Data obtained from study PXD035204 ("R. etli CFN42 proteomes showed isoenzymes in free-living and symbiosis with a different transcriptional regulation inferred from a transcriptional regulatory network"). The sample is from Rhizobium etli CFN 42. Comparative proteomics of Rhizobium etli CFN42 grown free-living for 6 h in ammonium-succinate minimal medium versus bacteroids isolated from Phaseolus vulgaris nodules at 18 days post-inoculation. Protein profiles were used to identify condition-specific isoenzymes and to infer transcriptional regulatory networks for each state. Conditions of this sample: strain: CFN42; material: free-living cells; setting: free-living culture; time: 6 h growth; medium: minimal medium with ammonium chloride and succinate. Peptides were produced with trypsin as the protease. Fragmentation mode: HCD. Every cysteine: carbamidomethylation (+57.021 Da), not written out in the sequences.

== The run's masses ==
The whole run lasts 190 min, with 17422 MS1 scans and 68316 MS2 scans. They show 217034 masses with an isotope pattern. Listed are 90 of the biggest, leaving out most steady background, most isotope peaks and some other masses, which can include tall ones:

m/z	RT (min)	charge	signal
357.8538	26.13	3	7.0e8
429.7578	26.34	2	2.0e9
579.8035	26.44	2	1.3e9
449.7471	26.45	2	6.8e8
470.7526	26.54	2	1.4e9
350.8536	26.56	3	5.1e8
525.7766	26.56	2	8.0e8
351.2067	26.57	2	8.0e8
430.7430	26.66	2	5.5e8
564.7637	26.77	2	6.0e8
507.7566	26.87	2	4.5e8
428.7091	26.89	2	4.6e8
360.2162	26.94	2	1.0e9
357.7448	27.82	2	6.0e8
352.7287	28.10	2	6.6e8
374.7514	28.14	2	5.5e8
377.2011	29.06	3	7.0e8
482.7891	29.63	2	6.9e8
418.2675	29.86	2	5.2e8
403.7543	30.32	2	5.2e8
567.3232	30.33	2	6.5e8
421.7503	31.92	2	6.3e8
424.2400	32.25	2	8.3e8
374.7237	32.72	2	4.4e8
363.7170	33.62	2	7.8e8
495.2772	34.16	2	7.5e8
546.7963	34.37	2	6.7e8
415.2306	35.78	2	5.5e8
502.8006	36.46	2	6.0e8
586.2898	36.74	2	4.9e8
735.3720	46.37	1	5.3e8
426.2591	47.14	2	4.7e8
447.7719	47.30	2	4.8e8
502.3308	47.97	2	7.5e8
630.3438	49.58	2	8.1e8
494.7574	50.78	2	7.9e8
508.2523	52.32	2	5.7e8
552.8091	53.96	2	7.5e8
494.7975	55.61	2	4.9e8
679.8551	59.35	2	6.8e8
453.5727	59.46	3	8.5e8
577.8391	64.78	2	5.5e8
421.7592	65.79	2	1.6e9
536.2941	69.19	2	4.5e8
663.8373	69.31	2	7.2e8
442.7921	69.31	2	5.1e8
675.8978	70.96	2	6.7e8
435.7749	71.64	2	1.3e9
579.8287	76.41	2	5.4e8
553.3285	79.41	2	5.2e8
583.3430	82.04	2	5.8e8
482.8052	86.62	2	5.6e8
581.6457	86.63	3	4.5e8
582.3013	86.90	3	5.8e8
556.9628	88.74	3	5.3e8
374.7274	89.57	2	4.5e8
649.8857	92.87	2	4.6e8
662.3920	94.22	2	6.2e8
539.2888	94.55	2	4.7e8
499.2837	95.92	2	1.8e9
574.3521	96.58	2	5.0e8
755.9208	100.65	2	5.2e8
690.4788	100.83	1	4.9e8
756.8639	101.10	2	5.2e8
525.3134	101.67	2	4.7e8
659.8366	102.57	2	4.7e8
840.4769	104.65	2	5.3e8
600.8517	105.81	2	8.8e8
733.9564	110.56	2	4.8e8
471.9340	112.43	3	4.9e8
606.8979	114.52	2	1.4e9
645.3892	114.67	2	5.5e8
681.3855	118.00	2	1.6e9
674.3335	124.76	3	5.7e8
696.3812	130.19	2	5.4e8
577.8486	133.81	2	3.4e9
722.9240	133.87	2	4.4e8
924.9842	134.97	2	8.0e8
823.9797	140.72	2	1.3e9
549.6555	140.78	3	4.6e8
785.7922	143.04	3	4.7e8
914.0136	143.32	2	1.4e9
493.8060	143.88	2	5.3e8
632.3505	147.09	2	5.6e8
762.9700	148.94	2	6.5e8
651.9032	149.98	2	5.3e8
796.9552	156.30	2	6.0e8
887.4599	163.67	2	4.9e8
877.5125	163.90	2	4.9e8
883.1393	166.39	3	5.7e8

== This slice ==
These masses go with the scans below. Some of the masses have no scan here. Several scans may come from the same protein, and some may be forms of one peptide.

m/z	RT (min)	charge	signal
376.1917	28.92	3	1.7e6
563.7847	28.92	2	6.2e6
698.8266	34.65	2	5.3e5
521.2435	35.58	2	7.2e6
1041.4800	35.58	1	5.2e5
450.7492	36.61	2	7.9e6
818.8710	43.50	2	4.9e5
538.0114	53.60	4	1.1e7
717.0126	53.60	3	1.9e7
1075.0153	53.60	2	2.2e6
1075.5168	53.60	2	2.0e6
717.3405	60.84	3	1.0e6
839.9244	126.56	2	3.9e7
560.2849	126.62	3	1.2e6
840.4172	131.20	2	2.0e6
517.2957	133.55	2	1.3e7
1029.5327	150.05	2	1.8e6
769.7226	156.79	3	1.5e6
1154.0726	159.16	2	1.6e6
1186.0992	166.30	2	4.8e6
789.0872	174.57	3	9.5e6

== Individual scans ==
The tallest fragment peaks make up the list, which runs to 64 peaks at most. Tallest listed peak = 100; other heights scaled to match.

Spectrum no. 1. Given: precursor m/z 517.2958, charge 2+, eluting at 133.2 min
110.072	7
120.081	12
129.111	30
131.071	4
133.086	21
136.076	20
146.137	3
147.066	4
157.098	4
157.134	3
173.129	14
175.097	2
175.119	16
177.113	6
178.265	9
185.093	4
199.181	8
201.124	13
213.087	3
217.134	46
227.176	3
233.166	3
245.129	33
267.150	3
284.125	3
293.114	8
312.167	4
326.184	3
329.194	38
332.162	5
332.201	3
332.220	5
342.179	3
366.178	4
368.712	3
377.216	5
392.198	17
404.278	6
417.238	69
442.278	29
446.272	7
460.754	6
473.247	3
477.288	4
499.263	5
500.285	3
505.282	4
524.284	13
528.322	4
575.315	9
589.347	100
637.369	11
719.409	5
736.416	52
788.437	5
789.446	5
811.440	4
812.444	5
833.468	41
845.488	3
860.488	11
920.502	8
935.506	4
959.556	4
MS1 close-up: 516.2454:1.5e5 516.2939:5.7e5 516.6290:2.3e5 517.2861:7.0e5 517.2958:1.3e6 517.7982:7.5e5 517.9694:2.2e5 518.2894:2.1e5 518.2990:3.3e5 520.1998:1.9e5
Leading candidate: ISPFFIPGR
How sure: 99%
Source protein: 3-oxoacyl-[acyl-carrier-protein] synthase 2 (fabF1, Q2KA88)
Peak identities:
- Imm-F, 120.08
- int(SP-CO), 157.10
- a(2), 173.13
- y(1), 175.12
- int(SP), 185.09
- b(2), 201.12
- int(PF-CO), 217.13
- int(PF), 245.13
- y(3)-NH3, 312.17
- y(3), 329.19
- int(SPF), 332.16
- y(6)++, 368.71
- int(PFF), 392.20
- y(7)++, 417.24
- y(4), 442.28
- y(8)++, 460.75
- int(PFFI), 505.28
- y(5), 589.35
- y(6), 736.42
- y(7), 833.47
- y(8), 920.50

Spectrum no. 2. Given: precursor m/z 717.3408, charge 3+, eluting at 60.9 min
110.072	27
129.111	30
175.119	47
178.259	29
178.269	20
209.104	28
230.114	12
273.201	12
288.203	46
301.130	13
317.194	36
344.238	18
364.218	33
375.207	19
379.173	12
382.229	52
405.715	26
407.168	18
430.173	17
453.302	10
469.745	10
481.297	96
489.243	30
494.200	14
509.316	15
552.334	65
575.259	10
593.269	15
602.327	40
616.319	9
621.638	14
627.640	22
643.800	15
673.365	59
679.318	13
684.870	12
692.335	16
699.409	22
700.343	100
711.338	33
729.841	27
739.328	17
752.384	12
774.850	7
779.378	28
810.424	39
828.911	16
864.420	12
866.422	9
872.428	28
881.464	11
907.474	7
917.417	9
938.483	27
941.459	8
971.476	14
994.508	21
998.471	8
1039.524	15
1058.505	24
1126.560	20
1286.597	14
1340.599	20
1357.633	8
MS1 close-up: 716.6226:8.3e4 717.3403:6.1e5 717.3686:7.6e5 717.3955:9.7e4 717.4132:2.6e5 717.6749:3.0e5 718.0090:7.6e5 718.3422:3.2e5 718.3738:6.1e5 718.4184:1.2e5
Leading candidate: GPN[Deamidated]HSVVTACSTGAHAIGDAAR
How sure: 95%
Source protein: 3-oxoacyl-[acyl-carrier-protein] synthase 2 (fabF1, Q2KA88)
Peak identities:
- Imm-H, 110.07
- y(1), 175.12
- int(AH), 209.10
- int(TGA), 230.11
- y(3), 317.19
- a(4), 379.17
- y(8)++, 405.72
- b(4), 407.17
- y(10)++, 469.75
- y(5), 489.24
- b(5), 494.20
- b(6)-H2O, 575.26
- b(6), 593.27
- y(6), 602.33
- y(19)+++, 627.64
- y(13)++, 643.80
- y(7), 673.37
- y(14)++, 679.32
- b(7), 692.34
- precursor-H2O+++, 711.34
- y(15)++, 729.84
- b(15)++, 739.33
- b(16)++, 774.85
- y(16)++, 779.38
- y(8), 810.42
- y(17)++, 828.91
- b(9), 864.42
- y(18)++, 872.43
- y(9), 881.46
- b(19)++, 917.42
- y(10), 938.48
- y(20)++, 998.47
- y(11), 1039.52
- y(12), 1126.56
- y(13), 1286.60
- b(14), 1340.60
- y(14), 1357.63

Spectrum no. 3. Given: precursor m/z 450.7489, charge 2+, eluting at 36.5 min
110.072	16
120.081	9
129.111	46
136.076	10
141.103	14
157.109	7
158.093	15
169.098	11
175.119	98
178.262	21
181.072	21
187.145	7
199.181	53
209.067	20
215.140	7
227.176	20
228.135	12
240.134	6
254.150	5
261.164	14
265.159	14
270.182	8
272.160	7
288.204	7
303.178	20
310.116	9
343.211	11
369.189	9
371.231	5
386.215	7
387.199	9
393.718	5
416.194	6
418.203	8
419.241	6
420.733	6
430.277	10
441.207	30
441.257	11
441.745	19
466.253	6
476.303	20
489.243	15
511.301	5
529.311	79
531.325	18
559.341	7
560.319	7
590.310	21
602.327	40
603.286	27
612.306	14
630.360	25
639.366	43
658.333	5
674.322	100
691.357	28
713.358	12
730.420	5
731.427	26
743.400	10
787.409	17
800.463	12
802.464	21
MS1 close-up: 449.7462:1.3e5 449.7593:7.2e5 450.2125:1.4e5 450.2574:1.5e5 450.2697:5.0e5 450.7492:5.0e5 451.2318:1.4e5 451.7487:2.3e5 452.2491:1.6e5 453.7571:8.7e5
Leading candidate: LLAGQN[Deamidated]GAR
How sure: 98%
Source protein: 3-oxoacyl-[acyl-carrier-protein] synthase 2 (fabF1, Q2KA88)
Peak identities:
- y(1)-H2O, 157.11
- y(1)-NH3, 158.09
- y(1), 175.12
- a(2), 199.18
- b(2), 227.18
- y(3), 303.18
- y(4), 418.20
- precursor-H2O++, 441.75
- y(6), 603.29
- y(7), 674.32
- y(8), 787.41

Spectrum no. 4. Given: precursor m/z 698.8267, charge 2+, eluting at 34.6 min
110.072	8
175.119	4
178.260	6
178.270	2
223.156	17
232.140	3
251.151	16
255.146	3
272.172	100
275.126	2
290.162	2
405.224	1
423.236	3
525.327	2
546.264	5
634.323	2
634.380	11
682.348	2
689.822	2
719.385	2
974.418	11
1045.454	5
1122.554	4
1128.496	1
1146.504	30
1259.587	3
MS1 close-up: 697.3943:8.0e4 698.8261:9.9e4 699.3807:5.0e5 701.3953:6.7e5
Leading candidate: HITAPSEDGEGAGR
How sure: 99%
Source protein: 3-oxoacyl-[acyl-carrier-protein] synthase 2 (fabF1, Q2KA88)
Peak identities:
- Imm-H, 110.07
- y(1), 175.12
- a(2), 223.16
- y(2), 232.14
- b(2), 251.15
- b(4)-H2O, 405.22
- b(4), 423.24
- y(6), 546.26
- precursor-H2O++, 689.82
- y(10), 974.42
- y(11), 1045.45
- y(12)-H2O, 1128.50
- y(12), 1146.50
- y(13), 1259.59

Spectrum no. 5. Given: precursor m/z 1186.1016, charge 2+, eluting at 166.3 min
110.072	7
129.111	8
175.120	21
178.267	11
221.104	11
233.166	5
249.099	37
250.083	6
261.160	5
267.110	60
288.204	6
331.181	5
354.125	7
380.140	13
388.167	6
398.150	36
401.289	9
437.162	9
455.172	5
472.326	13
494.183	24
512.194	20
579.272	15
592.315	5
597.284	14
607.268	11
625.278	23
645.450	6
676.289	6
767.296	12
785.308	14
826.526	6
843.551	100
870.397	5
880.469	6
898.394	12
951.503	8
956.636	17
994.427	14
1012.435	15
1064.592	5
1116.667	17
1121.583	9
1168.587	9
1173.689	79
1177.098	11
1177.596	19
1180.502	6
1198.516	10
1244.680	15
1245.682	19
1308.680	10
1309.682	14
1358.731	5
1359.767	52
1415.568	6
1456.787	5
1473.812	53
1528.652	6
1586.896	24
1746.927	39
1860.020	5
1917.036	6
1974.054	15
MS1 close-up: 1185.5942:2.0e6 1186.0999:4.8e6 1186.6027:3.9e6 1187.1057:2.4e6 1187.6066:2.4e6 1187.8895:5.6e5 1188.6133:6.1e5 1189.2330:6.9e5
Leading candidate: unidentified

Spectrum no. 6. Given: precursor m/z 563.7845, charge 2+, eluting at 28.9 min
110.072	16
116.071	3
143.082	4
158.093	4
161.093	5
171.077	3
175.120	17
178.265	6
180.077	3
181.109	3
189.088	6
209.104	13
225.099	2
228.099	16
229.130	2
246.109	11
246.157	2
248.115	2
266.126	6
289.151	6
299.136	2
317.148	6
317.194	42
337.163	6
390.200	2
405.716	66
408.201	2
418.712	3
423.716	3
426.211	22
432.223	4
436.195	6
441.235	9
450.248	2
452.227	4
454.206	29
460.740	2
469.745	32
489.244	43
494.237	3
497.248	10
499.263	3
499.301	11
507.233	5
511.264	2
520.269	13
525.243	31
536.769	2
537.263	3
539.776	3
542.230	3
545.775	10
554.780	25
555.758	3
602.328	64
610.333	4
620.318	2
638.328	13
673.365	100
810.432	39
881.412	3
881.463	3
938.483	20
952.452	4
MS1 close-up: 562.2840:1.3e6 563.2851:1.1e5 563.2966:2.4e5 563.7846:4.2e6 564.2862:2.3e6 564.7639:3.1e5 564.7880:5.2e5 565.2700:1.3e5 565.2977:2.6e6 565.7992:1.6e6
Against scan 2, the neutral mass is about 1023.45 Da lighter. Recurring here: that scan's y(5), y(6), y(7), y(8), y(8)++, y(9), y(10) and y(10)++. Shifted by that mass: scan 2's b(14) to 317.15 (b(4) here).
Leading candidate: STGAHAIGDAAR
How sure: 99%
Source protein: 3-oxoacyl-[acyl-carrier-protein] synthase 2 (fabF1, Q2KA88)
Peak identities:
- Imm-H, 110.07
- int(AA), 143.08
- y(1)-NH3, 158.09
- a(2), 161.09
- b(2)-H2O, 171.08
- y(1), 175.12
- int(AH-CO), 181.11
- b(2), 189.09
- int(AH), 209.10
- b(3)-H2O, 228.10
- y(2)-NH3, 229.13
- b(3), 246.11
- y(2), 246.16
- int(GAH), 266.13
- a(4), 289.15
- b(4)-H2O, 299.14
- b(4), 317.15
- y(3), 317.19
- int(GAHA), 337.16
- y(8)++, 405.72
- a(5), 426.21
- y(4), 432.22
- b(5)-H2O, 436.20
- y(9)++, 441.24
- b(5), 454.21
- y(10)-H2O++, 460.74
- y(10)++, 469.75
- y(5), 489.24
- a(6), 497.25
- b(6)-H2O, 507.23
- y(11)-H2O++, 511.26
- y(11)++, 520.27
- b(6), 525.24
- precursor-H2O++, 554.78
- y(6), 602.33
- a(7), 610.33
- b(7)-H2O, 620.32
- b(7), 638.33
- y(7), 673.37
- y(8), 810.43
- b(10), 881.41
- y(9), 881.46
- y(10), 938.48
- b(11), 952.45

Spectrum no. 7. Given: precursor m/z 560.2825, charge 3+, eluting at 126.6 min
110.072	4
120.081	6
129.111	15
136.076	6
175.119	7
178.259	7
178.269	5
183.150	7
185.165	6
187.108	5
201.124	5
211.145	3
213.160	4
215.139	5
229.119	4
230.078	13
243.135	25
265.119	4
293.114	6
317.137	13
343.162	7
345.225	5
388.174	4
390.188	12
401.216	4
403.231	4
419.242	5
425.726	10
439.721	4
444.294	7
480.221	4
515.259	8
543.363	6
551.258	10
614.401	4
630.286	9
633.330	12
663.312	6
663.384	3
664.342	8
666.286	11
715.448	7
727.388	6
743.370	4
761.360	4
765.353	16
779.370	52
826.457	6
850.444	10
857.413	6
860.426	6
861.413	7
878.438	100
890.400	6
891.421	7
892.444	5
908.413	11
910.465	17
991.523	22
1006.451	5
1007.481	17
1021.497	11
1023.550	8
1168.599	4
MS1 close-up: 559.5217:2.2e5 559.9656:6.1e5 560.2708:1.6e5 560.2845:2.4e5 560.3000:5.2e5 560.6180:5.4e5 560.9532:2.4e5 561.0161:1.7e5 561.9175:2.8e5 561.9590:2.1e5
Leading candidate: DNIAPPTLNLDNPER
How sure: 90%
Source protein: 3-oxoacyl-[acyl-carrier-protein] synthase 2 (fabF1, Q2KA88)
Peak identities:
- y(1), 175.12
- b(2), 230.08
- b(3), 343.16
- y(3), 401.22
- y(4), 515.26
- y(5), 630.29
- y(11)++, 633.33
- y(6), 743.37
- y(7), 857.41
- y(10), 1168.60

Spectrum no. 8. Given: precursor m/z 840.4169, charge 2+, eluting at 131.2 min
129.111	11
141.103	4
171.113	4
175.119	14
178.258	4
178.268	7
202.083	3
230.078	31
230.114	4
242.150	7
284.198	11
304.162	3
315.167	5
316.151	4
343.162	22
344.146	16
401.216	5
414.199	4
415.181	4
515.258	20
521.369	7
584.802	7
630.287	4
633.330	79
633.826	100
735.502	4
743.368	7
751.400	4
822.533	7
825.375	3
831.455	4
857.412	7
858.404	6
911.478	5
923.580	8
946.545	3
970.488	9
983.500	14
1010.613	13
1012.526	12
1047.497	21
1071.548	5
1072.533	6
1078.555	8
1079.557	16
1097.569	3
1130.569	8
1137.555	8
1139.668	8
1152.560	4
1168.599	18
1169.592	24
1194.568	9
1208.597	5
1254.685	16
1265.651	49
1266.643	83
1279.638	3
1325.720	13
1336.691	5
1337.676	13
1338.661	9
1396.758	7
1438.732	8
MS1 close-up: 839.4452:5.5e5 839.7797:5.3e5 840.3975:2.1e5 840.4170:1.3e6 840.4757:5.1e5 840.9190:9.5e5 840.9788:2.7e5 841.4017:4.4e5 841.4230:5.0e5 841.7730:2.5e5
Leading candidate: DN[Deamidated]IAPPTLNLDNPER
How sure: 25%
Competing matches: other (confidence 75%)
Source protein: 3-oxoacyl-[acyl-carrier-protein] synthase 2 (fabF1, Q2KA88), if the peptide is right
Peak identities:
- y(1), 175.12
- y(2), 304.16
- a(3), 316.15
- int(NLD), 343.16
- b(3), 344.15
- y(3), 401.22
- b(4), 415.18
- y(4), 515.26
- y(10)++, 584.80
- y(5), 630.29
- y(11)++, 633.33
- y(11)++ isotope, 633.83
- y(6), 743.37
- y(7), 857.41
- y(9), 1071.55
- y(10), 1168.60
- y(10) isotope, 1169.59
- y(11), 1265.65
- y(12), 1336.69

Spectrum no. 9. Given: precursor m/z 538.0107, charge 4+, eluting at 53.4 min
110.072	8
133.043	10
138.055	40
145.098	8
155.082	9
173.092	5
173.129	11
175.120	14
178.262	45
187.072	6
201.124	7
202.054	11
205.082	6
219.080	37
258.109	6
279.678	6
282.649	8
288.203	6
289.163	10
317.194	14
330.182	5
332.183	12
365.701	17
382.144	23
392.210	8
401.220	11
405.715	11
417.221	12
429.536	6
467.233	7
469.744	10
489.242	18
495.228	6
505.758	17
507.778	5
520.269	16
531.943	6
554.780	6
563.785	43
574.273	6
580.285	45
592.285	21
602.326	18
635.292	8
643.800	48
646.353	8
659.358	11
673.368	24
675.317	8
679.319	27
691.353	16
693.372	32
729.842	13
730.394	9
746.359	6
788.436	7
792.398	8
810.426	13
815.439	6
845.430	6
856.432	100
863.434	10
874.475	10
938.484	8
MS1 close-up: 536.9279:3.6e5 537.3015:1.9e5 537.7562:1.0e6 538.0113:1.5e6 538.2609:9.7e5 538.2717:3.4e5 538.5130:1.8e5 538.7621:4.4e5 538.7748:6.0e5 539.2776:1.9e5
Relative to scan 2, the neutral mass is about 0.99 Da lighter. Recurring here: scan 2's y(7), y(8), y(8)++, y(10), y(10)++, y(13)++, y(14)++ and y(15)++. Moved by the same mass: that scan's b(6) to 592.29, b(7) to 691.35, b(9) to 863.43.
Leading candidate: GPNHSVVTACSTGAHAIGDAAR
How sure: 99%
Source protein: 3-oxoacyl-[acyl-carrier-protein] synthase 2 (fabF1, Q2KA88)
Peak identities:
- Imm-H, 110.07
- Imm-C(cam), 133.04
- b(2), 155.08
- y(1), 175.12
- int(DAA), 258.11
- y(3), 317.19
- y(8)++, 405.72
- y(13)+++, 429.54
- y(10)++, 469.74
- y(5), 489.24
- y(11)++, 520.27
- y(12)-H2O++, 554.78
- y(12)++, 563.79
- b(6)-H2O, 574.27
- b(6), 592.29
- y(6), 602.33
- b(20)+++, 635.29
- y(13)++, 643.80
- y(7), 673.37
- y(14)++, 679.32
- b(7), 691.35
- y(15)++, 729.84
- b(8), 792.40
- y(8), 810.43
- b(9)-H2O, 845.43
- b(9), 863.43
- y(10), 938.48
Probable co-eluting peptide: AM[Oxidation]YLYQGGR (2+, m/z 537.76): b(2) 219.08, y(3) 289.16, b(3) 382.14, y(4) 417.22, b(4) 495.23, y(5) 580.29, y(6) 693.37, y(7) 856.43

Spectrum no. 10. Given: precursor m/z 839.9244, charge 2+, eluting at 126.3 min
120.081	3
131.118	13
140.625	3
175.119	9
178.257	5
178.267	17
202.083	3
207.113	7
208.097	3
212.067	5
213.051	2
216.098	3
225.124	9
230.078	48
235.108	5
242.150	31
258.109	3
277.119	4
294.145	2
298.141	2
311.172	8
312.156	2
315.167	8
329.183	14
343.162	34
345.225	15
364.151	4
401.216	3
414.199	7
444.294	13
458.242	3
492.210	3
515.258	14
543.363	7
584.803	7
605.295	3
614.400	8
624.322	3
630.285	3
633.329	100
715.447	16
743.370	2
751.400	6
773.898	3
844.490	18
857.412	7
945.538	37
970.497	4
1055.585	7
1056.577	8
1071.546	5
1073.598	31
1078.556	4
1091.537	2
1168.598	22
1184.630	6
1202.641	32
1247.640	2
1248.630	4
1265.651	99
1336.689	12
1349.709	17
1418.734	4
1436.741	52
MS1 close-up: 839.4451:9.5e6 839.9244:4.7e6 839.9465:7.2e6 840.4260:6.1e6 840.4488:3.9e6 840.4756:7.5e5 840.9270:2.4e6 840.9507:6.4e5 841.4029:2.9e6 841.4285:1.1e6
The same neutral mass as scan 7, at another charge and at about the same time. The peaks in common include that scan's y(1), y(3), y(4), y(5), y(6), y(7), y(10) and y(11)++.
Leading candidate: DNIAPPTLNLDNPER
How sure: 99%
Source protein: 3-oxoacyl-[acyl-carrier-protein] synthase 2 (fabF1, Q2KA88)
Peak identities:
- y(1), 175.12
- a(2), 202.08
- b(2)-H2O, 212.07
- b(2)-NH3, 213.05
- b(2), 230.08
- a(3), 315.17
- b(3), 343.16
- y(3), 401.22
- b(4), 414.20
- y(4), 515.26
- y(10)++, 584.80
- y(11)-H2O++, 624.32
- y(5), 630.29
- y(11)++, 633.33
- y(6), 743.37
- y(14)-NH3++, 773.90
- y(7), 857.41
- y(8), 970.50
- y(9), 1071.55
- y(10), 1168.60
- y(11)-H2O, 1247.64
- y(11)-NH3, 1248.63
- y(11), 1265.65
- y(12), 1336.69
Probable co-eluting peptide: LQSFEQTETAVVGLR (2+, m/z 839.44): b(2) 242.15, b(3) 329.18, y(3) 345.23, y(4) 444.29, y(5) 543.36, b(5) 605.30, y(6) 614.40, y(7) 715.45, y(8) 844.49, y(9) 945.54, y(10) 1073.60, y(11) 1202.64, y(12) 1349.71, y(13) 1436.74

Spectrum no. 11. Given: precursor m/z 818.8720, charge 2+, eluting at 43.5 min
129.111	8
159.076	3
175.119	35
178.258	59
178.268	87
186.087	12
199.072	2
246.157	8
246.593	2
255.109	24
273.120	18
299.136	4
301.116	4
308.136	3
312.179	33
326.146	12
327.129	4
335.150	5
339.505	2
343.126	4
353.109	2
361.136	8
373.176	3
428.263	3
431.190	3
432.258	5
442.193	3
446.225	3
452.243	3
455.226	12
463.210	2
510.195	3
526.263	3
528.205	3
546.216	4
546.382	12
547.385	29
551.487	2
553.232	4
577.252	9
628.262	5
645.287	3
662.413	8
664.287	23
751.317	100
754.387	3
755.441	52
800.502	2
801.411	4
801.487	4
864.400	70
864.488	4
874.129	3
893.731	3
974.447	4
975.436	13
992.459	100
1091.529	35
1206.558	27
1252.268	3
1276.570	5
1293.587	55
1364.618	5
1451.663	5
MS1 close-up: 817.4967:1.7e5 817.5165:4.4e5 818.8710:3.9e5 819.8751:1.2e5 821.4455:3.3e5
Leading candidate: ANSASDVQISSNQCR
How sure: 99%
Source protein: Hypothetical conserved protein (RHE_CH01158, Q2KB23)
Peak identities:
- int(SA), 159.08
- y(1), 175.12
- b(2), 186.09
- b(3)-H2O, 255.11
- b(3), 273.12
- b(4)-H2O, 326.15
- b(4)-NH3, 327.13
- y(2), 335.15
- int(SASD), 361.14
- int(ASDV), 373.18
- b(5), 431.19
- y(3), 463.21
- b(6)-H2O, 528.21
- b(6), 546.22
- y(4), 577.25
- b(7)-NH3, 628.26
- b(7), 645.29
- y(5), 664.29
- y(6), 751.32
- y(7), 864.40
- y(8)-H2O, 974.45
- y(8)-NH3, 975.44
- y(8), 992.46
- y(9), 1091.53
- y(10), 1206.56
- y(11)-NH3, 1276.57
- y(11), 1293.59
- y(12), 1364.62
- y(13), 1451.66

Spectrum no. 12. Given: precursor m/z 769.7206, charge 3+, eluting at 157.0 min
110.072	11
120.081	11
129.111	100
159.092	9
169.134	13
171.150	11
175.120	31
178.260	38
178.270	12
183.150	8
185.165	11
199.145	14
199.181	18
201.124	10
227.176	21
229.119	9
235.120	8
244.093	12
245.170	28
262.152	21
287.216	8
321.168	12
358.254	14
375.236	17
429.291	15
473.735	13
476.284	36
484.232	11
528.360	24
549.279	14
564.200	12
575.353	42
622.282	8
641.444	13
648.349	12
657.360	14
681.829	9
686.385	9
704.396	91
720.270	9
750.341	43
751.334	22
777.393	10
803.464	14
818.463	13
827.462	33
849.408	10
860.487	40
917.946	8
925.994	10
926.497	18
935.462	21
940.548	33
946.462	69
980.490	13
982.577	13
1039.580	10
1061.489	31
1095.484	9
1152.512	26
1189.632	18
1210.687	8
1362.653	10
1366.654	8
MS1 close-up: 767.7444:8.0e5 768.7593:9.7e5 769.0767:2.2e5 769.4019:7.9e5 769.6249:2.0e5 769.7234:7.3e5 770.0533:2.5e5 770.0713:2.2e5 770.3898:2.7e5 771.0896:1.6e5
Leading candidate: VVITGTGMVSPLGCGTEVTWSR
How sure: 90%
Source protein: 3-oxoacyl-[acyl-carrier-protein] synthase 2 (fabF1, Q2KA88)
Peak identities:
- Imm-W, 159.09
- a(2), 171.15
- y(1), 175.12
- b(2), 199.15
- y(2), 262.15
- y(4), 549.28
- y(5), 648.35
- y(12)++, 681.83
- y(6), 777.39
- y(8), 935.46
- y(9), 1095.48
- y(10), 1152.51
- y(12), 1362.65

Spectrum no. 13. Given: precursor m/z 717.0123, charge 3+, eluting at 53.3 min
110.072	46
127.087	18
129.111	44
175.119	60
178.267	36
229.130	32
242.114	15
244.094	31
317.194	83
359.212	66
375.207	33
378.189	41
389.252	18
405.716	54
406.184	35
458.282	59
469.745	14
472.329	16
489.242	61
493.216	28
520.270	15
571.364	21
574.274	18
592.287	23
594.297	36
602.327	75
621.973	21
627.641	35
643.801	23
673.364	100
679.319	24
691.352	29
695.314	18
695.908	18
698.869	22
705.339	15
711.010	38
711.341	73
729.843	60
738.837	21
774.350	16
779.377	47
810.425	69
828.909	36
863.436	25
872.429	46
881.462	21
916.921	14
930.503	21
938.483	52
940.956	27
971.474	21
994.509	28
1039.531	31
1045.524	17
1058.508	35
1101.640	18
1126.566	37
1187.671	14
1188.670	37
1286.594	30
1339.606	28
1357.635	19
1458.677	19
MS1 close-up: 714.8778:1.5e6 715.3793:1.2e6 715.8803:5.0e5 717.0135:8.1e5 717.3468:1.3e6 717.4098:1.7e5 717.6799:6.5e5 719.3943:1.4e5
Same neutral mass as scan 9, at another charge and at about the same time. Shared peaks include that scan's y(8), y(8)++, y(10), y(10)++, y(11)++, y(13)++, y(14)++ and y(15)++.
Leading candidate: GPNHSVVTACSTGAHAIGDAAR
How sure: 99%
Source protein: 3-oxoacyl-[acyl-carrier-protein] synthase 2 (fabF1, Q2KA88)
Peak identities:
- Imm-H, 110.07
- a(2), 127.09
- y(1), 175.12
- y(2)-NH3, 229.13
- int(GDA), 244.09
- y(3), 317.19
- a(4), 378.19
- y(8)++, 405.72
- b(4), 406.18
- y(10)++, 469.75
- y(5), 489.24
- b(5), 493.22
- y(11)++, 520.27
- b(6)-H2O, 574.27
- b(6), 592.29
- y(6), 602.33
- y(19)+++, 627.64
- y(13)++, 643.80
- y(7), 673.36
- y(14)++, 679.32
- b(7), 691.35
- precursor-H2O+++, 711.01
- precursor-NH3+++, 711.34
- y(15)++, 729.84
- b(15)++, 738.84
- b(16)++, 774.35
- y(16)++, 779.38
- y(8), 810.43
- y(17)++, 828.91
- b(9), 863.44
- y(18)++, 872.43
- y(9), 881.46
- b(19)++, 916.92
- y(10), 938.48
- y(19)++, 940.96
- y(11), 1039.53
- y(12), 1126.57
- y(13), 1286.59
- b(14), 1339.61
- y(14), 1357.64
- y(15), 1458.68

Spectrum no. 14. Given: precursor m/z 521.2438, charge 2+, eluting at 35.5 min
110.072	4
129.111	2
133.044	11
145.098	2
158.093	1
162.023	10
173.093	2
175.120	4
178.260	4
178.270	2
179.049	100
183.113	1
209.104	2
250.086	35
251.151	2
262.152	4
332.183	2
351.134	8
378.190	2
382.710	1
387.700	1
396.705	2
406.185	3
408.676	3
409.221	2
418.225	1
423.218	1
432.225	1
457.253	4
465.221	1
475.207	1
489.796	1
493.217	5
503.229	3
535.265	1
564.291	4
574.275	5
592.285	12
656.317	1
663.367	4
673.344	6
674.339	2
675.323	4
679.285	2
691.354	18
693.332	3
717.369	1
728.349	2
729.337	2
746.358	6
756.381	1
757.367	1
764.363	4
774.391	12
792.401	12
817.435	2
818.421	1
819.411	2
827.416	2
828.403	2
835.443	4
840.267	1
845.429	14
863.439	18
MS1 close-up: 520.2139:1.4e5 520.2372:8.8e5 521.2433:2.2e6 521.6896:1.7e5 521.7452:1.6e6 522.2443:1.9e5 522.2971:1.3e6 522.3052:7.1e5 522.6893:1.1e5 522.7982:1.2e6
Against scan 9, this peptide measures about 1107.54 Da lighter. Shared peaks include that scan's b(6), b(7), b(8) and b(9).
Leading candidate: GPNHSVVTAC
How sure: 99%
Source protein: 3-oxoacyl-[acyl-carrier-protein] synthase 2 (fabF1, Q2KA88)
Peak identities:
- Imm-H, 110.07
- Imm-C(cam), 133.04
- int(TA-CO), 145.10
- int(TA), 173.09
- y(1), 179.05
- y(2), 250.09
- y(3), 351.13
- a(4), 378.19
- b(8)-H2O++, 387.70
- b(8)++, 396.71
- b(4), 406.19
- b(9)-H2O++, 423.22
- b(9)++, 432.23
- a(5), 465.22
- b(5)-H2O, 475.21
- b(5), 493.22
- int(PNHSV), 535.27
- a(6), 564.29
- b(6)-H2O, 574.28
- b(6), 592.29
- b(7)-H2O, 673.34
- b(7), 691.35
- b(8)-H2O, 774.39
- b(8), 792.40
- a(9), 835.44
- b(9)-H2O, 845.43
- b(9), 863.44

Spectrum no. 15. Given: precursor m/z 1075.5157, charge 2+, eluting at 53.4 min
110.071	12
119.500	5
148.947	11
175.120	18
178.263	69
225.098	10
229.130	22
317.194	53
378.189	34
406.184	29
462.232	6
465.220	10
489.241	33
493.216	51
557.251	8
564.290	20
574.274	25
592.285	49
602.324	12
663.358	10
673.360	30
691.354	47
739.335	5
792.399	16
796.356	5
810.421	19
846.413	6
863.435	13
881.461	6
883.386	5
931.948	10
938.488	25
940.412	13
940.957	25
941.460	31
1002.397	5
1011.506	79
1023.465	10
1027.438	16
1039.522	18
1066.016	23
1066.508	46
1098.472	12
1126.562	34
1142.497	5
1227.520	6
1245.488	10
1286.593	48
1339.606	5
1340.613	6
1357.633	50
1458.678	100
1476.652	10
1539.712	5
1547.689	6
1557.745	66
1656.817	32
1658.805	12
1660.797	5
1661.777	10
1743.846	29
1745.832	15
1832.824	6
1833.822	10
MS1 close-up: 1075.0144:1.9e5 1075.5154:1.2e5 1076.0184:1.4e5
Leading candidate: GPNHSVVTACSTGAHAIGDAAR with an M+1 precursor
How sure: 99%
Source protein: 3-oxoacyl-[acyl-carrier-protein] synthase 2 (fabF1, Q2KA88)
Peak identities:
- Imm-H, 110.07
- y(1), 175.12
- int(HS), 225.10
- y(2)-NH3, 229.13
- y(3), 317.19
- a(4), 378.19
- b(4), 406.18
- a(5), 465.22
- y(5), 489.24
- b(5), 493.22
- a(6), 564.29
- b(6)-H2O, 574.27
- b(6), 592.29
- y(6), 602.32
- a(7), 663.36
- y(7), 673.36
- b(7), 691.35
- b(8), 792.40
- y(8), 810.42
- b(9)-NH3, 846.41
- b(9), 863.44
- y(9), 881.46
- y(19)-H2O++, 931.95
- y(10), 938.49
- y(19)++, 940.96
- y(19)++ isotope, 941.46
- b(10), 1023.47
- y(11), 1039.52
- precursor-H2O++, 1066.02
- precursor-NH3++, 1066.51
- y(12), 1126.56
- y(13), 1286.59
- b(14), 1339.61
- y(14)-NH3, 1340.61
- y(14), 1357.63
- y(15), 1458.68
- b(15), 1476.65
- b(16), 1547.69
- y(16), 1557.75
- y(17), 1656.82
- b(17), 1660.80
- y(18), 1743.85
- b(19), 1832.82
- b(19) isotope, 1833.82

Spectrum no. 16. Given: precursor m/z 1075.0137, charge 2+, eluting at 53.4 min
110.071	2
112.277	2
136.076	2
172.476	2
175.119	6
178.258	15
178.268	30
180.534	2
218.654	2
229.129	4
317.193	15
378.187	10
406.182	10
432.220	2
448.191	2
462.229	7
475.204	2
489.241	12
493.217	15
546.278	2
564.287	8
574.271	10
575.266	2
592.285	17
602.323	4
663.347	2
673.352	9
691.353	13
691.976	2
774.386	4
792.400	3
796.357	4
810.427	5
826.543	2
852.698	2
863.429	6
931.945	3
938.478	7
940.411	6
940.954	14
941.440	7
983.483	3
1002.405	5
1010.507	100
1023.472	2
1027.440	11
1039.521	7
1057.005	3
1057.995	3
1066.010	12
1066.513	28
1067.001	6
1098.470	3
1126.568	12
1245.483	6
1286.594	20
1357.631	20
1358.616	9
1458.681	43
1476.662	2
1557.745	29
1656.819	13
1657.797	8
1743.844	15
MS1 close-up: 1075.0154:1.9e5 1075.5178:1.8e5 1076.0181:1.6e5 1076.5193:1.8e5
Same neutral mass as scan 9, in a different charge state and at about the same time. The peaks in common include that scan's b(9), y(1), y(3), y(5), y(6), y(7), y(8) and y(10).
Leading candidate: GPNHSVVTACSTGAHAIGDAAR
How sure: 99%
Source protein: 3-oxoacyl-[acyl-carrier-protein] synthase 2 (fabF1, Q2KA88)
Peak identities:
- Imm-H, 110.07
- y(1), 175.12
- y(2)-NH3, 229.13
- y(3), 317.19
- a(4), 378.19
- b(4), 406.18
- y(4), 432.22
- b(5)-H2O, 475.20
- y(5), 489.24
- b(5), 493.22
- a(6), 564.29
- b(6)-H2O, 574.27
- b(6)-NH3, 575.27
- b(6), 592.29
- y(6), 602.32
- y(7), 673.35
- b(7), 691.35
- b(8)-H2O, 774.39
- b(8), 792.40
- y(8), 810.43
- b(9), 863.43
- y(19)-H2O++, 931.95
- y(10), 938.48
- y(19)++, 940.95
- b(10), 1023.47
- y(11), 1039.52
- precursor-H2O++, 1066.01
- precursor-NH3++, 1066.51
- y(12), 1126.57
- y(13), 1286.59
- y(14), 1357.63
- y(15), 1458.68
- b(15), 1476.66
- y(16), 1557.75
- y(17), 1656.82
- y(18), 1743.84
Probable co-eluting peptide: GGSGGSHGGGSGFGGESGGSYGGGEEASGSGGGYGGGSGK (3+, m/z 1075.10): y(6) 462.23, y(10) 796.36, y(12) 940.41, b(13) 1002.41, y(13) 1027.44, b(16) 1245.48

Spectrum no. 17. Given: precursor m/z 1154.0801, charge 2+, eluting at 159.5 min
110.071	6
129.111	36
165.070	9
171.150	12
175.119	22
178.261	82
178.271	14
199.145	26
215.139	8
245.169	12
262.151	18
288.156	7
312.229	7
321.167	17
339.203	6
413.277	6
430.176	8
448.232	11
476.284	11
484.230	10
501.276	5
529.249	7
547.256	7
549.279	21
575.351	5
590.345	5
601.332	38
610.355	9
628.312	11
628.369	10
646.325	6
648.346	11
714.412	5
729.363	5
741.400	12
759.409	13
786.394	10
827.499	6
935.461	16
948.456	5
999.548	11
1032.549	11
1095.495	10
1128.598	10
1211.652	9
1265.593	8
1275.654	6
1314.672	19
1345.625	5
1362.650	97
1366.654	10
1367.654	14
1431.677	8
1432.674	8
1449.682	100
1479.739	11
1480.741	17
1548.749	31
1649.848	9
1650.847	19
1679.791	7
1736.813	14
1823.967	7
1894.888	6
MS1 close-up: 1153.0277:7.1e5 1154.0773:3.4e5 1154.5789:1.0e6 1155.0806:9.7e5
The same neutral mass as scan 12, at another charge, but 3 min later. Recurring here: scan 12's b(2), y(1), y(2), y(4), y(5), y(8), y(9) and y(12).
Leading candidate: VVITGTGMVSPLGCGTEVTWSR
How sure: 99%
Source protein: 3-oxoacyl-[acyl-carrier-protein] synthase 2 (fabF1, Q2KA88)
Peak identities:
- a(2), 171.15
- y(1), 175.12
- b(2), 199.15
- int(IT), 215.14
- y(2), 262.15
- b(3), 312.23
- b(4), 413.28
- y(3), 448.23
- y(4), 549.28
- b(7)-H2O, 610.36
- b(7), 628.37
- y(5), 648.35
- b(8)-H2O, 741.40
- b(8), 759.41
- y(8), 935.46
- y(9), 1095.50
- y(11), 1265.59
- y(12)-NH3, 1345.63
- y(12), 1362.65
- y(13)-H2O, 1431.68
- y(13)-H2O isotope, 1432.67
- y(13), 1449.68
- y(14), 1548.75
- y(15), 1679.79
- y(16), 1736.81
- y(18), 1894.89

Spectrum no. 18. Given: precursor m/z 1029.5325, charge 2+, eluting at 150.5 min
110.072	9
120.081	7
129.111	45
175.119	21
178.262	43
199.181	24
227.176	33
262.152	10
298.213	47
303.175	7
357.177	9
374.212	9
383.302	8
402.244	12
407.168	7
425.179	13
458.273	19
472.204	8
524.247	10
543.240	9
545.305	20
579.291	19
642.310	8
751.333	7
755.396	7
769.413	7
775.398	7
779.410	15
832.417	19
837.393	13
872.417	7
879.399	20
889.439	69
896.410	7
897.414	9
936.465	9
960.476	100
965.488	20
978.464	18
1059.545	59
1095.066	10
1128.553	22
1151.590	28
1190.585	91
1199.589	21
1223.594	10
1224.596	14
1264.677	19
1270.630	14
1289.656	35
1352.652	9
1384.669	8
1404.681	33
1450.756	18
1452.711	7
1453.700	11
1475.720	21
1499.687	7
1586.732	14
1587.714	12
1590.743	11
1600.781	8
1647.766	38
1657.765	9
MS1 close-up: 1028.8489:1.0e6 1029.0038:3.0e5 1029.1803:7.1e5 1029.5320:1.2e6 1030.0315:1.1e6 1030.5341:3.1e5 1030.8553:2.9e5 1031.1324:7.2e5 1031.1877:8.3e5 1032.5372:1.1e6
Leading candidate: LIALGDADVMVAGGTESPVSR
How sure: 99%
Source protein: 3-oxoacyl-[acyl-carrier-protein] synthase 2 (fabF1, Q2KA88)
Peak identities:
- y(1), 175.12
- a(2), 199.18
- b(2), 227.18
- y(2), 262.15
- b(3), 298.21
- int(ALGD), 357.18
- y(4), 458.27
- y(5), 545.31
- b(8), 769.41
- y(7), 775.40
- y(8), 832.42
- y(9)-NH3, 872.42
- y(9), 889.44
- y(10), 960.48
- y(11), 1059.55
- y(12), 1190.59
- y(13), 1289.66
- y(14), 1404.68
- y(15), 1475.72
- y(16), 1590.74
- b(17), 1600.78
- y(17), 1647.77

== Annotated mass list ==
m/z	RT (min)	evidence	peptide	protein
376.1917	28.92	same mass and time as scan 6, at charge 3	STGAHAIGDAAR	fabF1
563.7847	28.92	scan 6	STGAHAIGDAAR	fabF1
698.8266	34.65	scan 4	HITAPSEDGEGAGR	fabF1
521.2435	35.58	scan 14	GPNHSVVTAC	fabF1
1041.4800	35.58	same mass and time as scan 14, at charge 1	GPNHSVVTAC	fabF1
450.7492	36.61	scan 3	LLAGQN[Deamidated]GAR	fabF1
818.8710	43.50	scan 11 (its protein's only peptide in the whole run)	ANSASDVQISSNQCR	Hypothetical conserved protein (Q2KB23) (rests on one peptide)
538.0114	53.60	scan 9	GPNHSVVTACSTGAHAIGDAAR	fabF1
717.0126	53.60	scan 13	GPNHSVVTACSTGAHAIGDAAR	fabF1
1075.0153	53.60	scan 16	GPNHSVVTACSTGAHAIGDAAR	fabF1
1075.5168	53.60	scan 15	GPNHSVVTACSTGAHAIGDAAR with an M+1 precursor	fabF1
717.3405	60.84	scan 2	GPN[Deamidated]HSVVTACSTGAHAIGDAAR	fabF1
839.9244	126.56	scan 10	DNIAPPTLNLDNPER	fabF1
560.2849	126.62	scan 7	DNIAPPTLNLDNPER	fabF1
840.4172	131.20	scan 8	DN[Deamidated]IAPPTLNLDNPER (only a guess)	fabF1, if the peptide is right
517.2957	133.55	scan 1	ISPFFIPGR	fabF1
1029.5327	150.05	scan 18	LIALGDADVMVAGGTESPVSR	fabF1
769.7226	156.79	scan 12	VVITGTGMVSPLGCGTEVTWSR	fabF1
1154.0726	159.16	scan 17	VVITGTGMVSPLGCGTEVTWSR	fabF1
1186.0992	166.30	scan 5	unknown	-
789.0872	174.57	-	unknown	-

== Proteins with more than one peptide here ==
- Scans 1, 2, 3, 4, 6, 7, 9, 10, 12, 13, 14, 15, 16, 17 and 18: 9 peptides of 3-oxoacyl-[acyl-carrier-protein] synthase 2 (fabF1, Q2KA88). These scans cover residues 4-34, 136-144, 161-203, 276-289 and 366-380 of its 420 residues. Scan 8 may belong here too.